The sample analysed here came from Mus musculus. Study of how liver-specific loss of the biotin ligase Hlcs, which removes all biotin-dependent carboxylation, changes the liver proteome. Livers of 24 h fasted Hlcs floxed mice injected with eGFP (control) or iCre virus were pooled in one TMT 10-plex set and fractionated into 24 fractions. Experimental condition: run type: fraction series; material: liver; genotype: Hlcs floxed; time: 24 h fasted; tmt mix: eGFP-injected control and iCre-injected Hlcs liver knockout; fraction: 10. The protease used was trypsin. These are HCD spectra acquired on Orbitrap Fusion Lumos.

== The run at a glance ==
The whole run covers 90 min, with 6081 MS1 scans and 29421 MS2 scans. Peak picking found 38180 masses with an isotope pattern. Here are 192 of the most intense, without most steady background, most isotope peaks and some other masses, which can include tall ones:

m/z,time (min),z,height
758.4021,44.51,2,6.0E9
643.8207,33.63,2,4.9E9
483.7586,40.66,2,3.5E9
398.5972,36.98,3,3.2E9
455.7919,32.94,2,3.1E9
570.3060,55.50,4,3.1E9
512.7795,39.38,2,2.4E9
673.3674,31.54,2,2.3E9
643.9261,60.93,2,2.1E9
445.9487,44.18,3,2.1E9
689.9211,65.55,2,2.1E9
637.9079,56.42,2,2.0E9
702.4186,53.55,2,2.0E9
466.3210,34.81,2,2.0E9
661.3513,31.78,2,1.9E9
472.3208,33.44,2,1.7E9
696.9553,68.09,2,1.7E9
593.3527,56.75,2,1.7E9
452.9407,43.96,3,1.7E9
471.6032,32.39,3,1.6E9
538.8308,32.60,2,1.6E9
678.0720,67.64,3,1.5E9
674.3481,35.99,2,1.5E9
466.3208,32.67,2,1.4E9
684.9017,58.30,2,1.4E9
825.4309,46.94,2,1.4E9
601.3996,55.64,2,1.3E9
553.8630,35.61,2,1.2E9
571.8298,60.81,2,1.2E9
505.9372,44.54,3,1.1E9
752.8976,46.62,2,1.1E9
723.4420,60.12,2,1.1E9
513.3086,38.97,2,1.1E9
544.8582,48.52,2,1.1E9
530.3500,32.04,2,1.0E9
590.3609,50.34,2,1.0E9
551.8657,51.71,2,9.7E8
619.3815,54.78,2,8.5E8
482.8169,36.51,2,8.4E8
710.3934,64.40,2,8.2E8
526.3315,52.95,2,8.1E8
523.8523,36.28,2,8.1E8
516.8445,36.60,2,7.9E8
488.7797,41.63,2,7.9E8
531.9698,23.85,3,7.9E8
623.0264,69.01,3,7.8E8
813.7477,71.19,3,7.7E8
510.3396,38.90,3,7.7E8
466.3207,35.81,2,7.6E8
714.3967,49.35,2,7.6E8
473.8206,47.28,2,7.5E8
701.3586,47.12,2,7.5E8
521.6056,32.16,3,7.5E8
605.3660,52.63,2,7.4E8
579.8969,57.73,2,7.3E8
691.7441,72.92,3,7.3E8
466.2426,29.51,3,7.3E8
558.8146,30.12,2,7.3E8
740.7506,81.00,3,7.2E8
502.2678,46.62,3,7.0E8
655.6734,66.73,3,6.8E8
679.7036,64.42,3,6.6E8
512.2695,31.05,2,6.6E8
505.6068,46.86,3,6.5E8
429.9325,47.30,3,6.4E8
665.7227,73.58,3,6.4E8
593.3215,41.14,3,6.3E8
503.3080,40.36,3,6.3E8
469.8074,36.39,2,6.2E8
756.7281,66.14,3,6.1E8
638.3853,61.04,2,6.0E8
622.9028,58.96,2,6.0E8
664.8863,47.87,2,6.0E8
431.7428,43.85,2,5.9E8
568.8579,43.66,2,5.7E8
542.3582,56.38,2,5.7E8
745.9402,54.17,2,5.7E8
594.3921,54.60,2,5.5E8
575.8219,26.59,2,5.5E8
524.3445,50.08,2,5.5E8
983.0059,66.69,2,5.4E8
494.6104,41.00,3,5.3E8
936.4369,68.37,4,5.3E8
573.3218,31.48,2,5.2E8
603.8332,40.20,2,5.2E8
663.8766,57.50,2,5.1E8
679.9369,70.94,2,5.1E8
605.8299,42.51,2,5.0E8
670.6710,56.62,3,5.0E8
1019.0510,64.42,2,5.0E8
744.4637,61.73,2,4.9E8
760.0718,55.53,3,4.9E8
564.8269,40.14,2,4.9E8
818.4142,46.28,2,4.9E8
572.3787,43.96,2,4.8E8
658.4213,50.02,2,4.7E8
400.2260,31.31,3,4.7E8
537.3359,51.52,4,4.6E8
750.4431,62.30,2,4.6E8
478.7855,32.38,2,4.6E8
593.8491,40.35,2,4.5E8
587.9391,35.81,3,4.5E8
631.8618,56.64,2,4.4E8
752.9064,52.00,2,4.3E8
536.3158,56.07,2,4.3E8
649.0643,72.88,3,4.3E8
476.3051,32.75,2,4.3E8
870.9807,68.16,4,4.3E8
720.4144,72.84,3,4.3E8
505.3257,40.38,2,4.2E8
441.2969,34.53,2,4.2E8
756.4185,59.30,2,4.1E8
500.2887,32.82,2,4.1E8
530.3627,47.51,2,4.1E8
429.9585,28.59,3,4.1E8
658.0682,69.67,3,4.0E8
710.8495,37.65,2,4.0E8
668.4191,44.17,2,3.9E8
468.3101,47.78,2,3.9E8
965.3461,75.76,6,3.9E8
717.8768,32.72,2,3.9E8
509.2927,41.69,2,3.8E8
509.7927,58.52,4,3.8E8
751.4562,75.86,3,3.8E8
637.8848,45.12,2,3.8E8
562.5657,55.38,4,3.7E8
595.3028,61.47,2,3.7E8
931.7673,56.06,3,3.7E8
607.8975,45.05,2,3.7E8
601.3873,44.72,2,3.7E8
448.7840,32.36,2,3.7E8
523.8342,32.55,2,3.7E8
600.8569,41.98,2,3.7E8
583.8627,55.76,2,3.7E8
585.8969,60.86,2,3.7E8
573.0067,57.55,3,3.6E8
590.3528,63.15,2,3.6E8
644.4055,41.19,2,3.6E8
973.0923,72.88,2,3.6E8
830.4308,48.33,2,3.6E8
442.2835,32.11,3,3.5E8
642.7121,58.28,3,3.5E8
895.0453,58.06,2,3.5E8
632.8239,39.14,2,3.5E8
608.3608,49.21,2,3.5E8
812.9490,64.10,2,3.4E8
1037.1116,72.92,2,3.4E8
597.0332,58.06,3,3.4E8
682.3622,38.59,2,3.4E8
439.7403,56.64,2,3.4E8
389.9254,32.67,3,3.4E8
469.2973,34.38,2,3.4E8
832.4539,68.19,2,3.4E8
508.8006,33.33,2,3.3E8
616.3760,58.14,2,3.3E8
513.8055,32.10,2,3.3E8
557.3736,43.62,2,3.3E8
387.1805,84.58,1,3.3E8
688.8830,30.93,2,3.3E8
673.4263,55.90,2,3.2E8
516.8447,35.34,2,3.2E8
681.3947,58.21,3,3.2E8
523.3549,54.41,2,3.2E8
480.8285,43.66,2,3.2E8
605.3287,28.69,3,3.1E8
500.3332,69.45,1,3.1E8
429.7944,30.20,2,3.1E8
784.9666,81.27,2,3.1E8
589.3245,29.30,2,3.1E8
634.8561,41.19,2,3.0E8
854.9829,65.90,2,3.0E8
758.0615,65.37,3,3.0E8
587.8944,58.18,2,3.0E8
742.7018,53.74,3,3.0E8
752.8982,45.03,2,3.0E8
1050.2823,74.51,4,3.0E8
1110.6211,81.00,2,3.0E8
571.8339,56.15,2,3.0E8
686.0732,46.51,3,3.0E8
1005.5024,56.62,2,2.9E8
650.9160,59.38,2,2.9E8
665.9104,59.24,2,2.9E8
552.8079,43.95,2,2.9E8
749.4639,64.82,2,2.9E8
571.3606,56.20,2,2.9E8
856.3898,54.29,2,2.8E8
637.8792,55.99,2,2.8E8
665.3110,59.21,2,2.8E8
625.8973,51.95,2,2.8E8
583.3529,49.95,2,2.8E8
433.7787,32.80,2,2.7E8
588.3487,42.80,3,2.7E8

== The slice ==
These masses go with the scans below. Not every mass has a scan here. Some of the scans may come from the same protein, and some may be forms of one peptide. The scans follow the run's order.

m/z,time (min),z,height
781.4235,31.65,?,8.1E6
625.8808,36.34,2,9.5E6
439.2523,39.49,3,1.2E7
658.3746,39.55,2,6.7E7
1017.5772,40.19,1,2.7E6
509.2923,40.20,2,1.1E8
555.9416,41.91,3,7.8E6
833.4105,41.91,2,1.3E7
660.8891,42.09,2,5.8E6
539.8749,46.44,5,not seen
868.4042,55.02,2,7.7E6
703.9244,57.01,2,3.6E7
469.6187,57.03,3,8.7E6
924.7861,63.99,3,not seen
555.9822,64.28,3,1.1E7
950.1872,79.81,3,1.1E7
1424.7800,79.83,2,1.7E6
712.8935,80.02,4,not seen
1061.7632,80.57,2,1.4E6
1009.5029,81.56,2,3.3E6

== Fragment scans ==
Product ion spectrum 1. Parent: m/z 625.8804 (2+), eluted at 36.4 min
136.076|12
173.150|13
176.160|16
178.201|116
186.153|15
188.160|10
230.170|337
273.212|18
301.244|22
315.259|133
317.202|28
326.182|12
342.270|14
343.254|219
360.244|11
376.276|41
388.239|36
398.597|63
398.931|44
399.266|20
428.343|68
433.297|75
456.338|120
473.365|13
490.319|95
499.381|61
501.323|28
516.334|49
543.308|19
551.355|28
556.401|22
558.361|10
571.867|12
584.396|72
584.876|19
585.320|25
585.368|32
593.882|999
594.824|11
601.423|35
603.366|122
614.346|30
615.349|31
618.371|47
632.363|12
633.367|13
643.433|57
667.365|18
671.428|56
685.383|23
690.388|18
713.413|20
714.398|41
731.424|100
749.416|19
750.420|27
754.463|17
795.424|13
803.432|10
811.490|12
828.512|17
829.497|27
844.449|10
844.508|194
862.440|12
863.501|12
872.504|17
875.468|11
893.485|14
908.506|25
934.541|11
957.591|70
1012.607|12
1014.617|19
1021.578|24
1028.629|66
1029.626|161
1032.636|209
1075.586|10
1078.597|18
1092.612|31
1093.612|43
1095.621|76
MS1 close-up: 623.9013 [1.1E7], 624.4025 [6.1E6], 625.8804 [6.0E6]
Candidate: [TMT6plex]-IIQSM[Oxidation]GK[TMT6plex]
Posterior probability: 99%
Other contenders: nothing close
Peak labels:
ion	m/z
y1+	376.276
y2+	433.297
y4+	667.365
y5+	795.424
y6+	908.506
b1+	343.254
b2+	456.338
b3+	584.396
b4+	671.428
y3-CH4SO+	516.334
y4-CH4SO+	603.366
y5-CH4SO+	731.424
y6-CH4SO+	844.508
b5-CH4SO+	754.463
b6-CH4SO+	811.490
a1+	315.259
a2+	428.343
a3+	556.401
a4+	643.433
parent-CH4SO++	593.882
cleaved tag	230.170

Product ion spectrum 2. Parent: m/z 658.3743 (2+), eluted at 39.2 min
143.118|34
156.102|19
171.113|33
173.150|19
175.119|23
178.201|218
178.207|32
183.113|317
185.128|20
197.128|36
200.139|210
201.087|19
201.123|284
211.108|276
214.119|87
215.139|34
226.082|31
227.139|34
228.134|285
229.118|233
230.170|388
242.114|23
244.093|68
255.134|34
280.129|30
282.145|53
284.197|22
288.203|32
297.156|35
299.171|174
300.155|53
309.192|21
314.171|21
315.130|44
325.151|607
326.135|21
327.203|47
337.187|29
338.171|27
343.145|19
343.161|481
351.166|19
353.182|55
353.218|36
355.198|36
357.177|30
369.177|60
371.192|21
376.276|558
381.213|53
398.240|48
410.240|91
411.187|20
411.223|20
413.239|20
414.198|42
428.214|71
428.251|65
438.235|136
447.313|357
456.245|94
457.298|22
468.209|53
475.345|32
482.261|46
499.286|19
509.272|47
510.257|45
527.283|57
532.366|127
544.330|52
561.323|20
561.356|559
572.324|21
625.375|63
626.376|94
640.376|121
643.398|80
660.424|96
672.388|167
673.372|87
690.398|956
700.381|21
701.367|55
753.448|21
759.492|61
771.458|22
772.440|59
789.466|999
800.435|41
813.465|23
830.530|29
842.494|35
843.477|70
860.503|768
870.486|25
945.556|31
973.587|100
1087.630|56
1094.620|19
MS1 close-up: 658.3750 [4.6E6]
Candidate: EVNLAVENAK[TMT6plex]
Posterior probability: 99%
Other contenders: nothing close
Peak labels:
ion	m/z
y1+	376.276
y2+	447.313
y3+	561.356
y4+	690.398
y5+	789.466
y6+	860.503
y7+	973.587
y8+	1087.630
b2+	229.118
b3+	343.161
b4+	456.245
b5+	527.283
y4-H2O+	672.388
y4-NH3+	673.372
y5-H2O+	771.458
y5-NH3+	772.440
y6-H2O+	842.494
y6-NH3+	843.477
b2-H2O+	211.108
b3-H2O+	325.151
b3-NH3+	326.135
b4-H2O+	438.235
b5-H2O+	509.272
b5-NH3+	510.257
a2+	201.123
a4+	428.251
a5+	499.286
internal-AV-CO	143.118
internal-AV	171.113
internal-LA	185.128
internal-NL-CO	200.139
internal-VN	214.119
internal-EN-H2O	226.082
internal-NL	228.134
internal-EN	244.093
internal-AVE-H2O	282.145
internal-LAV	284.197
internal-NLA	299.171
internal-AVE	300.155
internal-ENA	315.130
internal-VNL	327.203
internal-VNLA	398.240
internal-LAVE	413.239
internal-AVEN	414.198
cleaved tag	230.170

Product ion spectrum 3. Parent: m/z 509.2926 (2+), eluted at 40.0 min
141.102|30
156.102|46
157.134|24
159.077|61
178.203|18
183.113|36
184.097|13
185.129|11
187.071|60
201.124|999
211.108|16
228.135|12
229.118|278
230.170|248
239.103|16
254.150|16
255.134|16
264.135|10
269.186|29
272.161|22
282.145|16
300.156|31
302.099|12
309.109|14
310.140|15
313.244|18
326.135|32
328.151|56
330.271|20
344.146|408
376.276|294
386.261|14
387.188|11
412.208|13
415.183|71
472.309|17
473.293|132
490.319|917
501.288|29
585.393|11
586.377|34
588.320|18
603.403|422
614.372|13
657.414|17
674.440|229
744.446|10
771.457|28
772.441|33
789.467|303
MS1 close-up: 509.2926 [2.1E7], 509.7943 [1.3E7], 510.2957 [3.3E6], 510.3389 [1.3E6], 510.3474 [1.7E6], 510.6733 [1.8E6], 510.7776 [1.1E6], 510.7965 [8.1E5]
Candidate: DIDALNK[TMT6plex]
Posterior probability: 98%
Other contenders: nothing close
Peak labels:
ion	m/z
y1+	376.276
y2+	490.319
y3+	603.403
y4+	674.440
y5+	789.467
b2+	229.118
b3+	344.146
b4+	415.183
y2-H2O+	472.309
y2-NH3+	473.293
y3-H2O+	585.393
y3-NH3+	586.377
y4-NH3+	657.414
y5-H2O+	771.457
y5-NH3+	772.441
b2-H2O+	211.108
b3-H2O+	326.135
a2+	201.124
a4+	387.188
internal-AL-CO	157.134
internal-DA-CO	159.077
internal-AL	185.129
internal-DA	187.071
internal-LN	228.135
internal-IDA	300.156
cleaved tag	230.170

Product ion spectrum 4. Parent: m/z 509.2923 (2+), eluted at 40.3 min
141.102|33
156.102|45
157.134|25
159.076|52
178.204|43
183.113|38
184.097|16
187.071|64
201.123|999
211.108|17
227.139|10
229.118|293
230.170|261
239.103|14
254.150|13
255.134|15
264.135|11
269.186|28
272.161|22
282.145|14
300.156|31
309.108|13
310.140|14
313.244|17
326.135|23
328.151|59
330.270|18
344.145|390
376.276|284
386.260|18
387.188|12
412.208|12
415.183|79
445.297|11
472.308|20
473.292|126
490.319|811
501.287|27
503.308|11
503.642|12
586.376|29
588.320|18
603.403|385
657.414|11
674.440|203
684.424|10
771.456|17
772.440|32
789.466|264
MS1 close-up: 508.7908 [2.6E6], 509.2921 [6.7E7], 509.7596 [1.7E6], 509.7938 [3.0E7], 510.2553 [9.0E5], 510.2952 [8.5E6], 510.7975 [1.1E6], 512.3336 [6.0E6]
The same precursor as scan 3 and at about the same time. Recurring here: that scan's b2+, b3+, b4+, y1+, y2+, y3+, y4+ and y5+.
Candidate: DIDALNK[TMT6plex]
Posterior probability: 99%
Other contenders: nothing close
Peak labels:
ion	m/z
y1+	376.276
y2+	490.319
y3+	603.403
y4+	674.440
y5+	789.466
b2+	229.118
b3+	344.145
b4+	415.183
y2-H2O+	472.308
y2-NH3+	473.292
y3-NH3+	586.376
y4-NH3+	657.414
y5-H2O+	771.456
y5-NH3+	772.440
b2-H2O+	211.108
b3-H2O+	326.135
a2+	201.123
a4+	387.188
internal-DA-CO	159.076
internal-DA	187.071
internal-IDA	300.156
cleaved tag	230.170

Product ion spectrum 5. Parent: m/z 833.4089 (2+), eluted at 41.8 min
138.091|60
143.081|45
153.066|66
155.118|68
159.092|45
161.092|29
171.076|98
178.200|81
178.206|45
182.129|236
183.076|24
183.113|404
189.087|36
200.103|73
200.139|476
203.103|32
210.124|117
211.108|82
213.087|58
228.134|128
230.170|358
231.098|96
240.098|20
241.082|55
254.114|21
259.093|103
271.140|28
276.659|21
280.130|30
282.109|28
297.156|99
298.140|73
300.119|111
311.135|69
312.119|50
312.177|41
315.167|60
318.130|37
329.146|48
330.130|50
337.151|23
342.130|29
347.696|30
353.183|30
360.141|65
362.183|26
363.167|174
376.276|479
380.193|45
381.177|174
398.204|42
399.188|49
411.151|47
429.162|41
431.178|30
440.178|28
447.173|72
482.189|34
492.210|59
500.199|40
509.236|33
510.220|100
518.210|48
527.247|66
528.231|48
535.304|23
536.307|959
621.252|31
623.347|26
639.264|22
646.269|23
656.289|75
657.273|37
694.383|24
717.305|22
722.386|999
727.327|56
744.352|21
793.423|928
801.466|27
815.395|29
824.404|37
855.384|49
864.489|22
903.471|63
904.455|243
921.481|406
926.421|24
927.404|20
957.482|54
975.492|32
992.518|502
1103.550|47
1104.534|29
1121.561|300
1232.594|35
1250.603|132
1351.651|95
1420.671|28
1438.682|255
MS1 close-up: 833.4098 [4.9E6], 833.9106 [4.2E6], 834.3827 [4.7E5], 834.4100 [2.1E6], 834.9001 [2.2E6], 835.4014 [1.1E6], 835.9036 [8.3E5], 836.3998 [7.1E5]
Candidate: QVSTEEAQAWC[Carbamidomethyl]K[TMT6plex]
Posterior probability: 99%
Other contenders: nothing close
Peak labels:
ion	m/z
y1+	376.276
y2+	536.307
y3+	722.386
y4+	793.423
y5+	921.481
y6+	992.518
y7+	1121.561
y8+	1250.603
y9+	1351.651
y10+	1438.682
b2+	228.134
b3+	315.167
y5-NH3+	904.455
y6-NH3+	975.492
y7-H2O+	1103.550
y7-NH3+	1104.534
y8-H2O+	1232.594
y10-H2O+	1420.671
b2-H2O+	210.124
b2-NH3+	211.108
b3-H2O+	297.156
b3-NH3+	298.140
b4-H2O+	398.204
b4-NH3+	399.188
b5-H2O+	527.247
b5-NH3+	528.231
b6-H2O+	656.289
b6-NH3+	657.273
b7-H2O+	727.327
b8-H2O+	855.384
b9-H2O+	926.421
b9-NH3+	927.404
a2+	200.139
parent-H2O++	824.404
internal-ST-CO	161.092
internal-ST-H2O	171.076
internal-ST	189.087
internal-AQ	200.103
internal-TE-CO	203.103
internal-TE-H2O	213.087
internal-TE	231.098
internal-EE-H2O	241.082
internal-EE	259.093
internal-AQA	271.140
internal-STE-H2O	300.119
internal-EAQ-H2O	311.135
internal-EEA-H2O	312.119
internal-STE	318.130
internal-EAQ	329.146
internal-EEA	330.130
internal-TEE-H2O	342.130
internal-TEE	360.141
internal-TEEA	431.178
internal-STEE	447.173
W immonium	159.092
cleaved tag	230.170

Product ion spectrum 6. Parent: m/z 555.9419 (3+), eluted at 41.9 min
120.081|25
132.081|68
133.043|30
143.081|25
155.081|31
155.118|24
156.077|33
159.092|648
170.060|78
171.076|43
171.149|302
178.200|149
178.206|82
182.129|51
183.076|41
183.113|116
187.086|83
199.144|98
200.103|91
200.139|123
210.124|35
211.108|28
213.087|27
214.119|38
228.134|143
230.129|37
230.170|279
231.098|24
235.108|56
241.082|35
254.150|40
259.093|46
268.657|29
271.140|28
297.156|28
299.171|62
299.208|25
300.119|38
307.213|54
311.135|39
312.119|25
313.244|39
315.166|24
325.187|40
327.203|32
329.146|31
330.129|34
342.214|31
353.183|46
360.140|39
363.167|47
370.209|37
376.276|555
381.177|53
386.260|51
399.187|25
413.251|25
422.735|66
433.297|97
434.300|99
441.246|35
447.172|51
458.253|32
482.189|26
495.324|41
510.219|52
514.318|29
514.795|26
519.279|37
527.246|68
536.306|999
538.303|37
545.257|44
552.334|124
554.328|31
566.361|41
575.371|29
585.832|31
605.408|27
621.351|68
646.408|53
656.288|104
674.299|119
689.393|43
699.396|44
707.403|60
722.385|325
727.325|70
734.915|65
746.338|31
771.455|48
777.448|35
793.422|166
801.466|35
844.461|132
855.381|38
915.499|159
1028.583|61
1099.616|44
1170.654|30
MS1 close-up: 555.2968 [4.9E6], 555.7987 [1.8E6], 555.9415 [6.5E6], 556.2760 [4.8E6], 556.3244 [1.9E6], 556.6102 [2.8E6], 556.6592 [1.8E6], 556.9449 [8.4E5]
Same neutral mass as scan 5, at another charge and at about the same time. Recurring here: scan 5's b2+, b3+, y1+, y2+, y3+ and y4+.
Candidate: QVSTEEAQAWC[Carbamidomethyl]K[TMT6plex]
Posterior probability: 99%
Other contenders: nothing close
Peak labels:
ion	m/z
y1+	376.276
y2+	536.306
y2++	268.657
y3+	722.385
y4+	793.422
b2+	228.134
b3+	315.166
b5+	545.257
b6+	674.299
y2-NH3+	519.279
y3-NH3++	353.183
b2-H2O+	210.124
b2-NH3+	211.108
b3-H2O+	297.156
b4-NH3+	399.187
b5-H2O+	527.246
b6-H2O+	656.288
b7-H2O+	727.325
b8-H2O+	855.381
a2+	200.139
internal-AQ	200.103
internal-TE-H2O	213.087
internal-TE	231.098
internal-EE-H2O	241.082
internal-EE	259.093
internal-AQA	271.140
internal-EAQ-H2O	311.135
internal-EEA-H2O	312.119
internal-EAQ	329.146
internal-EEA	330.129
internal-TEE	360.140
internal-STEE	447.172
C(cam) immonium	133.043
W immonium	159.092
cleaved tag	230.170

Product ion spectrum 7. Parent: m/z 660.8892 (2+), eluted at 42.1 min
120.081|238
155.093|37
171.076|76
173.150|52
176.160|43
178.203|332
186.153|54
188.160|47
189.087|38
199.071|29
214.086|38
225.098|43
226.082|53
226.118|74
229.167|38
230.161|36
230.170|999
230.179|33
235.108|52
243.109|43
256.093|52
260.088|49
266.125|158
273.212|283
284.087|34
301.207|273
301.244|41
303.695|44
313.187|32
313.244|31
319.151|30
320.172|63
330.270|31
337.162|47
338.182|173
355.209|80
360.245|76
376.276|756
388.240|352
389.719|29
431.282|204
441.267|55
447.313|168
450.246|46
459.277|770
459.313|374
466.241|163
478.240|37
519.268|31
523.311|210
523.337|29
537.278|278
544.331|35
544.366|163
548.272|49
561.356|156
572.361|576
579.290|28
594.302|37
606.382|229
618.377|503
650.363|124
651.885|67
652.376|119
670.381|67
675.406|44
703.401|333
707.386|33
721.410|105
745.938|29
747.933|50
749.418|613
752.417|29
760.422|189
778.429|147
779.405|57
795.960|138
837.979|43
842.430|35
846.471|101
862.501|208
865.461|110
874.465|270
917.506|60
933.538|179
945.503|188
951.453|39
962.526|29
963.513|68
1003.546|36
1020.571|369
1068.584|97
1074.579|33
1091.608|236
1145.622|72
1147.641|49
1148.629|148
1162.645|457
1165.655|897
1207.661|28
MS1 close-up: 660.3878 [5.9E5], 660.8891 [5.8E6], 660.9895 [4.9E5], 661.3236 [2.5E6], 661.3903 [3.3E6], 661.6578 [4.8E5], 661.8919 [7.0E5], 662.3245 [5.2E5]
Candidate: not identified

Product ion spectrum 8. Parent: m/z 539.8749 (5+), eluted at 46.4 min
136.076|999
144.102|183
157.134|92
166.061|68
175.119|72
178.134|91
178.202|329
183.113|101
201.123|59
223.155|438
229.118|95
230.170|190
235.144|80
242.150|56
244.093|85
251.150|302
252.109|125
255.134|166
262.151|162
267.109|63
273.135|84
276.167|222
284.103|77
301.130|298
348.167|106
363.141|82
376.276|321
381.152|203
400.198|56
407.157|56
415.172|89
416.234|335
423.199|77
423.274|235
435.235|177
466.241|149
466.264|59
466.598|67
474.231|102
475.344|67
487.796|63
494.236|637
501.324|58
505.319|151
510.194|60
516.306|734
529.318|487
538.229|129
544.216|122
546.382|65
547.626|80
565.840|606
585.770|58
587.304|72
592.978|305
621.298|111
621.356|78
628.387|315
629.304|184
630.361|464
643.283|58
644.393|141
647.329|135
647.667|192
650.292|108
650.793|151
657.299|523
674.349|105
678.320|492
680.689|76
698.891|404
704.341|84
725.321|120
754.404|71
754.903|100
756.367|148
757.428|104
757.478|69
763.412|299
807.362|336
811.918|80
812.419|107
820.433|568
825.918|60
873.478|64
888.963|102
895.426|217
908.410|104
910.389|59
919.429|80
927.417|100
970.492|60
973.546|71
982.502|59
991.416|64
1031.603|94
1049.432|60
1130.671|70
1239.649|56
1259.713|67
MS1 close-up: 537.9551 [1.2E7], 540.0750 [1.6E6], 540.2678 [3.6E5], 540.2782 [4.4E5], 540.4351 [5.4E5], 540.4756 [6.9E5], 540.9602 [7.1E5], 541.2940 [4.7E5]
Candidate: HIDGAYVYHNEHEVGEAIREK[TMT6plex]
Posterior probability: 99%
Other contenders: nothing close
Peak labels:
ion	m/z
y1+	376.276
y2+	505.319
y5++	423.274
y6++	487.796
y7+	1031.603
y7++	516.306
y8+	1130.671
y8++	565.840
y9+	1259.713
y9++	630.361
y10++	698.891
y10+++	466.264
y11++	763.412
y12++	820.433
y13++	888.963
y13+++	592.978
y14++	970.492
y14+++	647.329
b2+	251.150
b4+	423.199
b5+	494.236
b6+	657.299
b7+	756.367
b8+	919.429
b10++	585.770
b11++	650.292
y3-NH3+	644.393
y4-NH3+	757.478
y9-H2O++	621.356
y11-H2O++	754.404
y11-NH3++	754.903
y12-NH3++	811.918
b3-H2O+	348.167
a2+	223.155
a5+	466.241
a6+	629.304
internal-ID-CO	201.123
internal-ID	229.118
internal-NE	244.093
internal-HN	252.109
internal-EH	267.109
internal-YH-CO	273.135
internal-YH	301.130
internal-HNE-H2O	363.141
internal-HNE	381.152
internal-VYH	400.198
internal-DGAY	407.157
internal-YHN	415.172
internal-NEHE	510.194
internal-YHNE	544.216
Y immonium	136.076
cleaved tag	230.170
y10+++ isotope	466.598
y14+++ isotope	647.667
b11++ isotope	650.793
y12-NH3++ isotope	812.419

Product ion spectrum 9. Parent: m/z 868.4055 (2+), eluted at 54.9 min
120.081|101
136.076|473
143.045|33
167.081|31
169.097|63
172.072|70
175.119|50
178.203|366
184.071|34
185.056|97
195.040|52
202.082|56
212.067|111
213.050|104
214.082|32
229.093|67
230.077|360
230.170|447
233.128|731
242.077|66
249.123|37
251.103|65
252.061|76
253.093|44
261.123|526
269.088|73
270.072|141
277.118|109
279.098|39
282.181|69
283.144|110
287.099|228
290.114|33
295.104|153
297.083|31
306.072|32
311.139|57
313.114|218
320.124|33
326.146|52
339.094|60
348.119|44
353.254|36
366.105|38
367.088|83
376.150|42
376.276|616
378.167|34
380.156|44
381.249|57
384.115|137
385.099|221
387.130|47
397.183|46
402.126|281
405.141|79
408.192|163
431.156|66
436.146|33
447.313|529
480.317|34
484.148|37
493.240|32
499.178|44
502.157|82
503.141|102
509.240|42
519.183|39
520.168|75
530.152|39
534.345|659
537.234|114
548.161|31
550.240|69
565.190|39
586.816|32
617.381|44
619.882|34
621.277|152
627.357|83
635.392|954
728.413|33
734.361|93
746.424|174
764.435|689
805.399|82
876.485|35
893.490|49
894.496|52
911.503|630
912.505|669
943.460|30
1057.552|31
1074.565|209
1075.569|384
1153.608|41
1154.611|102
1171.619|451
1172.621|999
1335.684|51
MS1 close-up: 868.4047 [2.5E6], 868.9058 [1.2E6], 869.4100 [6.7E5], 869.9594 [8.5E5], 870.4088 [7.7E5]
Candidate: DNGDYPYFETSAK[TMT6plex]
Posterior probability: 99%
Other contenders: nothing close
Peak labels:
ion	m/z
y1+	376.276
y2+	447.313
y3+	534.345
y4+	635.392
y5+	764.435
y6+	911.503
y7+	1074.565
y8+	1171.619
b2+	230.077
b3+	287.099
b4+	402.126
b5+	565.190
y4-H2O+	617.381
y5-H2O+	746.424
y6-H2O+	893.490
y8-H2O+	1153.608
b2-H2O+	212.067
b2-NH3+	213.050
b3-H2O+	269.088
b3-NH3+	270.072
b4-H2O+	384.115
b4-NH3+	385.099
b5-NH3+	548.161
a2+	202.082
internal-NG	172.072
internal-YP-CO	233.128
internal-FE-CO	249.123
internal-DY-CO	251.103
internal-YP	261.123
internal-FE	277.118
internal-DY	279.098
internal-YF-CO	283.144
internal-YF	311.139
internal-DYP	376.150
internal-FET	378.167
internal-PYF	408.192
internal-PYFE	537.234
F immonium	120.081
Y immonium	136.076
cleaved tag	230.170
y6-H2O+ isotope	894.496
y6+ isotope	912.505

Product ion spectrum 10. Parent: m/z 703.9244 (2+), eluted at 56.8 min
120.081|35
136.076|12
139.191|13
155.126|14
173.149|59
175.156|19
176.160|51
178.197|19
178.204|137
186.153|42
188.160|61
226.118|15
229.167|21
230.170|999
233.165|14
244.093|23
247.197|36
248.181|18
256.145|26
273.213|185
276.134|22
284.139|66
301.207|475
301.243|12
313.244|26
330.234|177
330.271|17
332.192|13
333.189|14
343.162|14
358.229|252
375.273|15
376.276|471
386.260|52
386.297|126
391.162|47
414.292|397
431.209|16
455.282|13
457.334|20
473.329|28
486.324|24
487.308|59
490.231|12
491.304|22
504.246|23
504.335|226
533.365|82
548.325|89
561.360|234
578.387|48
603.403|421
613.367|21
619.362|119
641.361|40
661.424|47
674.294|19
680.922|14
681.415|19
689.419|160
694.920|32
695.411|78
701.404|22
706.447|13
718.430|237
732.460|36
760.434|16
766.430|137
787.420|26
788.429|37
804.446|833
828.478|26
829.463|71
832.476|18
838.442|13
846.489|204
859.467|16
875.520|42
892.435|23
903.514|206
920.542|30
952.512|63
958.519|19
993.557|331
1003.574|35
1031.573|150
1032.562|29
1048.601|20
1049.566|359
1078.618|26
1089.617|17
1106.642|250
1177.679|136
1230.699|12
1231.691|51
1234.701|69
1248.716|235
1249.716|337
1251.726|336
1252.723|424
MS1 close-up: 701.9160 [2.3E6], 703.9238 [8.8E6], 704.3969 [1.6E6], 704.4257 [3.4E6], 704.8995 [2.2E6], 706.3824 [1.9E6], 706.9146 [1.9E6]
Candidate: [TMT6plex]-ALFQDVQK[TMT6plex]
Posterior probability: 99%
Other contenders: nothing close
Peak labels:
ion	m/z
y1+	376.276
y2+	504.335
y3+	603.403
y4+	718.430
y5+	846.489
y6+	993.557
y7+	1106.642
b1+	301.207
b2+	414.292
b3+	561.360
b4+	689.419
b5+	804.446
b6+	903.514
b7+	1031.573
y2-H2O+	486.324
y2-NH3+	487.308
y4-NH3+	701.404
y5-H2O+	828.478
y5-NH3+	829.463
y7-NH3+	1089.617
b5-NH3+	787.420
a1+	273.213
a2+	386.297
a3+	533.365
a4+	661.424
a6+	875.520
a7+	1003.574
parent-H2O++	694.920
parent-NH3++	695.411
internal-QD	244.093
internal-FQ	276.134
internal-QDV	343.162
internal-FQD	391.162
internal-FQDV	490.231
internal-LFQD	504.246
F immonium	120.081
cleaved tag	230.170

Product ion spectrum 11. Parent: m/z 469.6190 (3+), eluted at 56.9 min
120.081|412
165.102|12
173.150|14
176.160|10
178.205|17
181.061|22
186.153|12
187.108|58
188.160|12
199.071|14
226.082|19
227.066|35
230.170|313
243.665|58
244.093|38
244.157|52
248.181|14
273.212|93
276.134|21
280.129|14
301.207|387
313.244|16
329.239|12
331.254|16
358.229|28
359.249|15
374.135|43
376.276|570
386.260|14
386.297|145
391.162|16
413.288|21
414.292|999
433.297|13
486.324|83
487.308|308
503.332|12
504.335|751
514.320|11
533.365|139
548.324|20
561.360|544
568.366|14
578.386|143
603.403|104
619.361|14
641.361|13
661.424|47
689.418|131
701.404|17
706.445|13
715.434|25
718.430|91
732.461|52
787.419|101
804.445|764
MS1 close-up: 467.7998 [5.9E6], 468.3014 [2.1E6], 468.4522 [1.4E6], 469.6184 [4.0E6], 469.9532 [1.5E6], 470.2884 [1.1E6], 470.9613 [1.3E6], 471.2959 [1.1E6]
Same neutral mass as scan 10, in a different charge state and at about the same time. Shared peaks include scan 10's b2+, b3+, b4+, b5+, y1+, y2+, y3+ and y4+.
Candidate: [TMT6plex]-ALFQDVQK[TMT6plex]
Posterior probability: 99%
Other contenders: nothing close
Peak labels:
ion	m/z
y1+	376.276
y2+	504.335
y3+	603.403
y4+	718.430
b1+	301.207
b2+	414.292
b3+	561.360
b4+	689.418
b5+	804.445
y1-NH3+	359.249
y2-H2O+	486.324
y2-NH3+	487.308
y2-NH3++	244.157
y4-NH3+	701.404
b5-NH3+	787.419
a1+	273.212
a2+	386.297
a3+	533.365
a4+	661.424
internal-QD	244.093
internal-FQ	276.134
internal-FQD	391.162
F immonium	120.081
cleaved tag	230.170

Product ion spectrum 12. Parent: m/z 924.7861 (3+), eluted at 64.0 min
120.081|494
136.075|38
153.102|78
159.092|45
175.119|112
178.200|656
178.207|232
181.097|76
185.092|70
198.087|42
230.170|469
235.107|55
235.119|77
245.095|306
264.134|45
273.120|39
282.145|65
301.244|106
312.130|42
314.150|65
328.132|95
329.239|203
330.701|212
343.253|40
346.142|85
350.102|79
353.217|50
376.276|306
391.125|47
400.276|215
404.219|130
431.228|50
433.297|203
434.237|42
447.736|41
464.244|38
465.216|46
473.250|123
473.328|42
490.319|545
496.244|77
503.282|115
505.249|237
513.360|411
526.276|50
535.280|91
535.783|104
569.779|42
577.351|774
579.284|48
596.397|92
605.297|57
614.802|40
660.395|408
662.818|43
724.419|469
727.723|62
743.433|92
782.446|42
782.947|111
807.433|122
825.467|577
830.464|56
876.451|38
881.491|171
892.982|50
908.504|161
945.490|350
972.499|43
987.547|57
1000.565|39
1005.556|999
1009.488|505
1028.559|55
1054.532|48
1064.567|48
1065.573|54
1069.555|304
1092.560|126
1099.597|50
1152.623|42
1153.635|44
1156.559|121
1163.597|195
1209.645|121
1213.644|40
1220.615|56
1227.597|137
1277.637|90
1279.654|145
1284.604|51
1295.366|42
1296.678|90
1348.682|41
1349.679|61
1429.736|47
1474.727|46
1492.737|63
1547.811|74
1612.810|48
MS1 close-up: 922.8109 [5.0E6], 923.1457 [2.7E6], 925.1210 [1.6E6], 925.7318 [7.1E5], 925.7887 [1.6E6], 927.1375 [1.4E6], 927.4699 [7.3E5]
Candidate: [TMT6plex]-VALMM[Dioxidation]SDFAGGASGFPM[Oxidation]TFSGGK[TMT6plex]
Posterior probability: 60%
Other contenders: [TMT6plex]-VALM[Dioxidation]MSDFAGGASGFPM[Oxidation]TFSGGK[TMT6plex] 30%
The fragments leave the site open.
Peak labels, assuming the first:
ion	m/z
y1+	376.276
y2+	433.297
y3+	490.319
y4+	577.351
y5+	724.419
y6+	825.467
y7+	972.499
y8+	1069.555
y8++	535.280
b1+	329.239
b2+	400.276
b3+	513.360
b5+	807.433
b7+	1009.488
b8+	1156.559
b9+	1227.597
y7-CH4SO+	908.504
y8-CH4SO+	1005.556
y8-CH4SO++	503.282
y8-H2O++	526.276
y9-CH4SO+	1152.623
y10-CH4SO+	1209.645
y11-CH4SO+	1296.678
b6-H2O+	876.451
a1+	301.244
internal-GGAS	273.120
internal-PM[Oxidation]T-H2O	328.132
internal-PM[Oxidation]T	346.142
F immonium	120.081
cleaved tag	230.170
y8++ isotope	535.783
y9-CH4SO+ isotope	1153.635

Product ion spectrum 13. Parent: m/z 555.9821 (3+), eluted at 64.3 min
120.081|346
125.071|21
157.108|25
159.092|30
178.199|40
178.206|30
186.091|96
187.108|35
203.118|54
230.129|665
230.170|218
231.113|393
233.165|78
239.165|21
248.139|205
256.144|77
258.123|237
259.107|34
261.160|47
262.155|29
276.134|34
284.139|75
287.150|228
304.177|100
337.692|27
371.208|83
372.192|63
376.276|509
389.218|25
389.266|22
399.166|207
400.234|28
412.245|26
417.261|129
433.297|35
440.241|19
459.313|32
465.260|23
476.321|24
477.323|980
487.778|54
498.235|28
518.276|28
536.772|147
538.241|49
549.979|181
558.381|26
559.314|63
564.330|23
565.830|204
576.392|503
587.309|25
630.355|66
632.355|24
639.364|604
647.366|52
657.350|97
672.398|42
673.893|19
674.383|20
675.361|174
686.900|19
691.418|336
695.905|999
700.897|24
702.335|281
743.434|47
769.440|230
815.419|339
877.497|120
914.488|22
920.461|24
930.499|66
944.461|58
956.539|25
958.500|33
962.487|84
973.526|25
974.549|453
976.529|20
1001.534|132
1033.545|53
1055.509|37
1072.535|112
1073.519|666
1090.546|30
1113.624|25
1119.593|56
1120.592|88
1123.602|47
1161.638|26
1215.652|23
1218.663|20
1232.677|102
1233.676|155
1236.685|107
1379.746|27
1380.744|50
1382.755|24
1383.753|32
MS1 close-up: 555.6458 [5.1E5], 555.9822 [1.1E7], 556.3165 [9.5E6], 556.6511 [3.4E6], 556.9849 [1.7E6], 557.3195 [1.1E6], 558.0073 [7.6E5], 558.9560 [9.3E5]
Candidate: QFLFRPWDVTK[TMT6plex]
Posterior probability: 99%
Other contenders: nothing close
Peak labels:
ion	m/z
y1+	376.276
y2+	477.323
y2++	239.165
y3+	576.392
y4+	691.418
y5+	877.497
y6+	974.549
y6++	487.778
y7++	565.830
y8++	639.364
y9++	695.905
y10++	769.440
b2+	276.134
b3+	389.218
b8+	1090.546
y2-H2O+	459.313
y3-H2O+	558.381
y6-H2O+	956.539
y7-NH3+	1113.624
y8-H2O++	630.355
y9-H2O++	686.900
b2-H2O+	258.123
b2-NH3+	259.107
b3-H2O+	371.208
b3-NH3+	372.192
b4-H2O+	518.276
b5-H2O+	674.383
b5-NH3+	675.361
b5-H2O++	337.692
b7-NH3+	958.500
b8-H2O+	1072.535
b8-NH3+	1073.519
b8-H2O++	536.772
a2+	248.139
parent-H2O+++	549.979
internal-FL-CO	233.165
internal-PW-CO	256.144
internal-FL	261.160
internal-PW	284.139
internal-FR	304.177
internal-PWD	399.166
internal-LFR	417.261
internal-RPW	440.241
internal-PWDV	498.235
internal-FLFR	564.330
internal-FRPW	587.309
F immonium	120.081
W immonium	159.092
cleaved tag	230.170

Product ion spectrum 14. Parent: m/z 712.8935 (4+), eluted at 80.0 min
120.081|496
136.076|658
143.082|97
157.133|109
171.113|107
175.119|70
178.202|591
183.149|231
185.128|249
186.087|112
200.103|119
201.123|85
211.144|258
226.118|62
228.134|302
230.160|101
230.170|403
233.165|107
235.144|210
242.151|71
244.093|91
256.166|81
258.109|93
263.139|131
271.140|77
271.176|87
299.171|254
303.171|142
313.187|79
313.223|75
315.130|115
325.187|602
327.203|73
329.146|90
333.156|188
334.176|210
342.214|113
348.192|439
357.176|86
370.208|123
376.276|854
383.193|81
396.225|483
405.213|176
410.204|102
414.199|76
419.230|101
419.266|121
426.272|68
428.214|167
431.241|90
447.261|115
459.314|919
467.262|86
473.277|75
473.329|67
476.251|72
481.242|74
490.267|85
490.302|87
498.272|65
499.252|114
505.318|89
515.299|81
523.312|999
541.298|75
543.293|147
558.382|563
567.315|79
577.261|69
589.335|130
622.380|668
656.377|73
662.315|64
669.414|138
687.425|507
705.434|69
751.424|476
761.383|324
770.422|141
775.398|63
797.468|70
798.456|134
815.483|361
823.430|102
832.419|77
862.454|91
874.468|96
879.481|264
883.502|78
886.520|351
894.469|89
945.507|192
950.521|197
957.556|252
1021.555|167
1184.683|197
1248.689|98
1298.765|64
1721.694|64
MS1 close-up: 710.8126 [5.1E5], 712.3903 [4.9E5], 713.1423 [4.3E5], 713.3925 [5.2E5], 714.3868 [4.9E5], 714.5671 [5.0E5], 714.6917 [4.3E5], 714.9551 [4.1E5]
Candidate: LAYVAAGDLAPINAFIGGLAAQEVM[Oxidation]K[TMT6plex]
Posterior probability: 99%
Other contenders: nothing close
Peak labels:
ion	m/z
y1+	376.276
y2+	523.312
y3+	622.380
y4+	751.424
y5+	879.481
y6+	950.521
y7+	1021.555
y10+	1248.689
b2+	185.128
b3+	348.192
b4+	447.261
b6+	589.335
b8+	761.383
b9+	874.468
b10+	945.507
y2-CH4SO+	459.314
y3-CH4SO+	558.382
y4-CH4SO+	687.425
y5-CH4SO+	815.483
y5-NH3+	862.454
y5-H2O++	431.241
y6-CH4SO+	886.520
y7-CH4SO+	957.556
y10-CH4SO+	1184.683
a2+	157.133
a4+	419.266
internal-AAG	200.103
internal-IGG	228.134
internal-VAA	242.151
internal-AGD	244.093
internal-LAA	256.166
internal-AAQ	271.140
internal-INA	299.171
internal-GLAA	313.187
internal-AAGD	315.130
internal-PIN	325.187
internal-AQE	329.146
internal-NAF	333.156
internal-AYV	334.176
internal-QEV	357.176
internal-APIN	396.225
internal-AYVA	405.213
internal-AQEV	428.214
internal-PINAF	543.293
internal-PINAFI	656.377
F immonium	120.081
Y immonium	136.076
cleaved tag	230.170

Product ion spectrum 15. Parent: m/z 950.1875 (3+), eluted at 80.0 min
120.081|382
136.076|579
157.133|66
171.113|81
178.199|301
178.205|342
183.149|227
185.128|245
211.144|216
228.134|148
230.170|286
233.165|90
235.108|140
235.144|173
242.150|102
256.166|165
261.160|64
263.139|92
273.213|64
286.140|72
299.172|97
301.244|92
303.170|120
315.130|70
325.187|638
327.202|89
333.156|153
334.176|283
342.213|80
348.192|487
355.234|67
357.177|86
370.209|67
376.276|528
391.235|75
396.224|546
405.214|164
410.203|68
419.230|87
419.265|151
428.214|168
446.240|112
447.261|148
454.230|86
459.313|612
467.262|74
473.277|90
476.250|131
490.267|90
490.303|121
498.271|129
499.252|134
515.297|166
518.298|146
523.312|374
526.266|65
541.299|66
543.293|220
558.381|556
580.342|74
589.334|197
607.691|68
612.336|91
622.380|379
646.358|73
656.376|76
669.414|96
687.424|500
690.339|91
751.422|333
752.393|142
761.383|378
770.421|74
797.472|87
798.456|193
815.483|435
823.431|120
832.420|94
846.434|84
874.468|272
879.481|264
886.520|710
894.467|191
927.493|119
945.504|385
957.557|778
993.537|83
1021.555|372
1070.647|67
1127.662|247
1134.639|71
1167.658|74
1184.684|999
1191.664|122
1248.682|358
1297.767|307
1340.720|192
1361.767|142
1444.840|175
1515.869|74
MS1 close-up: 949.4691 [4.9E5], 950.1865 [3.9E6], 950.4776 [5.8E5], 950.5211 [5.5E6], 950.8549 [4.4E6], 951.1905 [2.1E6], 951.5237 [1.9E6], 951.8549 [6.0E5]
Same neutral mass as scan 14, at another charge and at about the same time. Recurring here: scan 14's b10+, y1+, y2+, y3+, y4+, y5+, y7+ and y10+.
Candidate: LAYVAAGDLAPINAFIGGLAAQEVM[Oxidation]K[TMT6plex]
Posterior probability: 99%
Other contenders: nothing close
Peak labels:
ion	m/z
y1+	376.276
y2+	523.312
y3+	622.380
y4+	751.422
y5+	879.481
y7+	1021.555
y8+	1134.639
y9+	1191.664
y10+	1248.682
y11+	1361.767
b2+	185.128
b3+	348.192
b4+	447.261
b5+	518.298
b6+	589.334
b7+	646.358
b8+	761.383
b9+	874.468
b10+	945.504
b14+	1340.720
y2-CH4SO+	459.313
y3-CH4SO+	558.381
y4-CH4SO+	687.424
y5-CH4SO+	815.483
y6-CH4SO+	886.520
y7-CH4SO+	957.557
y8-CH4SO+	1070.647
y9-CH4SO+	1127.662
y10-CH4SO+	1184.684
y11-CH4SO+	1297.767
y12-CH4SO+	1444.840
y13-CH4SO+	1515.869
b10-H2O+	927.493
a2+	157.133
a4+	419.265
a5+	490.303
internal-IGG	228.134
internal-VAA	242.150
internal-LAA	256.166
internal-GDL	286.140
internal-INA	299.172
internal-AAGD	315.130
internal-PIN	325.187
internal-NAF	333.156
internal-AYV	334.176
internal-QEV	357.177
internal-APIN	396.224
internal-AYVA	405.214
internal-AQEV	428.214
internal-INAF	446.240
internal-PINAF	543.293
internal-PINAFI	656.376
F immonium	120.081
Y immonium	136.076
cleaved tag	230.170

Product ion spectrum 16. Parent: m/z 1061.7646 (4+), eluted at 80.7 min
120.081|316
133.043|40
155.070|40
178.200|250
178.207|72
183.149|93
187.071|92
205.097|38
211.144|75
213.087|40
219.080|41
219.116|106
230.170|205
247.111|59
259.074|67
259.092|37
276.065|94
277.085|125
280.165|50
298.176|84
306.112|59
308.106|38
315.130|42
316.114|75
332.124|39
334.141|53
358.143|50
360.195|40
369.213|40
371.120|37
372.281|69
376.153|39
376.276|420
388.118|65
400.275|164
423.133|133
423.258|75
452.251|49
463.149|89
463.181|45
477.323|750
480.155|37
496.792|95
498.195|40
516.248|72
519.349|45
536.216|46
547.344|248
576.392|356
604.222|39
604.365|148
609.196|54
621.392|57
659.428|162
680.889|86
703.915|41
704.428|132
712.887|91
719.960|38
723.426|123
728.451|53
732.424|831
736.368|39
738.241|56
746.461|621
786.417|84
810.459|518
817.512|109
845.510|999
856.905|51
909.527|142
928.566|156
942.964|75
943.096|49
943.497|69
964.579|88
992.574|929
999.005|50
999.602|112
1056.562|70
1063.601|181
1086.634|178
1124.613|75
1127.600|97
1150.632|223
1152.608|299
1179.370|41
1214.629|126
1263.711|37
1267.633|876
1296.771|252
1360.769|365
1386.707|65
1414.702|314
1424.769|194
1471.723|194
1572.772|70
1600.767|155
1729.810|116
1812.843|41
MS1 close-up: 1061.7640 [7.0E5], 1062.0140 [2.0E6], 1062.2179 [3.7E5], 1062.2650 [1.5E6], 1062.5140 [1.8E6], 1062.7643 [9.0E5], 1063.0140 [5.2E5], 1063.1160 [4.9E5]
Candidate: [TMT6plex]-GLFGQLFC[Carbamidomethyl]DFGEEM[Oxidation]VLTDSNGEQPLSAM[Dioxidation]VSMVTK[TMT6plex]
Posterior probability: 30%
Other contenders: [TMT6plex]-GLFGQLFC[Carbamidomethyl]DFGEEM[Oxidation]VLTDSNGEQPLSAMVSM[Dioxidation]VTK[TMT6plex] 30%; [TMT6plex]-GLFGQLFC[Carbamidomethyl]DFGEEMVLTDSNGEQPLSAM[Dioxidation]VSM[Oxidation]VTK[TMT6plex] 25%
The fragments leave the site open.
Peak labels, assuming the first:
ion	m/z
y1+	376.276
y2+	477.323
y3+	576.392
y7+	1056.562
y8+	1127.600
y9+	1214.629
y11+	1424.769
y11++	712.887
b2+	400.275
b3+	547.344
b4+	604.365
b5+	732.424
b6+	845.510
b7+	992.574
b8+	1152.608
b9+	1267.633
b10+	1414.702
b11+	1471.723
b12+	1600.767
b13+	1729.810
b14-CH4SO+	1812.843
a2+	372.281
a3+	519.349
a5+	704.428
a6+	817.512
a7+	964.579
a8+	1124.613
a10+	1386.707
a12+	1572.772
internal-PL-CO	183.149
internal-GE	187.071
internal-FG	205.097
internal-PL	211.144
internal-SM	219.080
internal-M[Oxidation]V-CO	219.116
internal-M[Oxidation]V	247.111
internal-EM[Oxidation]-H2O	259.074
internal-EE	259.092
internal-C[Carbamidomethyl]D	276.065
internal-EM[Oxidation]	277.085
internal-PLS-H2O	280.165
internal-PLS	298.176
internal-FC[Carbamidomethyl]	308.106
internal-GEQ	315.130
internal-GEE	316.114
internal-FGE	334.141
internal-EM[Oxidation]V-H2O	358.143
internal-M[Oxidation]VL	360.195
internal-PLSA	369.213
internal-EM[Oxidation]V	376.153
internal-FC[Carbamidomethyl]D	423.133
internal-GEEM[Oxidation]	463.149
internal-FGEE	463.181
internal-C[Carbamidomethyl]DFG	480.155
internal-LFC[Carbamidomethyl]D	536.216
F immonium	120.081
C(cam) immonium	133.043
cleaved tag	230.170

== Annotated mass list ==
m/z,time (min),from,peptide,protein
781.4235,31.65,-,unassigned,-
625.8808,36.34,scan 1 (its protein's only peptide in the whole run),[TMT6plex]-IIQSM[Oxidation]GK[TMT6plex],Irgm1 (rests on one peptide)
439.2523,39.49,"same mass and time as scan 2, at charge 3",EVNLAVENAK[TMT6plex],Aldh9a1
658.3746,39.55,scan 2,EVNLAVENAK[TMT6plex],Aldh9a1
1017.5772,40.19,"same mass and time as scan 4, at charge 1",DIDALNK[TMT6plex],Akr1d1
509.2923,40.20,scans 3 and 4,DIDALNK[TMT6plex],Akr1d1
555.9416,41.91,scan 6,QVSTEEAQAWC[Carbamidomethyl]K[TMT6plex],Rab9a
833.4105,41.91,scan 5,QVSTEEAQAWC[Carbamidomethyl]K[TMT6plex],Rab9a
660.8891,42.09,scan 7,unassigned,-
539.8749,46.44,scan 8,HIDGAYVYHNEHEVGEAIREK[TMT6plex],Akr1d1
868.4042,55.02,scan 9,DNGDYPYFETSAK[TMT6plex],Rab9a
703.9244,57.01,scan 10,[TMT6plex]-ALFQDVQK[TMT6plex],Ftl1
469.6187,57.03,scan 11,[TMT6plex]-ALFQDVQK[TMT6plex],Ftl1
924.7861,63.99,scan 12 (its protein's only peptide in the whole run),[TMT6plex]-VALMM[Dioxidation]SDFAGGASGFPM[Oxidation]TFSGGK[TMT6plex] (site uncertain),Cmah (rests on one peptide)
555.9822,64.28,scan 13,QFLFRPWDVTK[TMT6plex],Uba1
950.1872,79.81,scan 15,LAYVAAGDLAPINAFIGGLAAQEVM[Oxidation]K[TMT6plex],Uba1
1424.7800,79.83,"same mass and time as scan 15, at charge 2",LAYVAAGDLAPINAFIGGLAAQEVM[Oxidation]K[TMT6plex],Uba1
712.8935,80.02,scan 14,LAYVAAGDLAPINAFIGGLAAQEVM[Oxidation]K[TMT6plex],Uba1
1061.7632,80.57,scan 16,[TMT6plex]-GLFGQLFC[Carbamidomethyl]DFGEEM[Oxidation]VLTDSNGEQPLSAM[Dioxidation]VSMVTK[TMT6plex] (site uncertain),Uba1
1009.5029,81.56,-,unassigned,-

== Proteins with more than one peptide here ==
- Scans 3, 4 and 8: 2 peptides of Aldo-keto reductase family 1 member D1 (Akr1d1, Q8VCX1). These scans cover residues 50-70 and 297-303 of its 325 residues.
- Scans 5, 6 and 9: 2 peptides of Ras-related protein Rab-9A (Rab9a, Q9R0M6). These scans cover residues 132-156 of its 201 residues.
- Scans 13, 14, 15 and 16: 3 peptides of Ubiquitin-like modifier-activating enzyme 1 (Uba1, Q02053). These scans cover residues 193-226, 386-411 and 516-526 of its 1058 residues.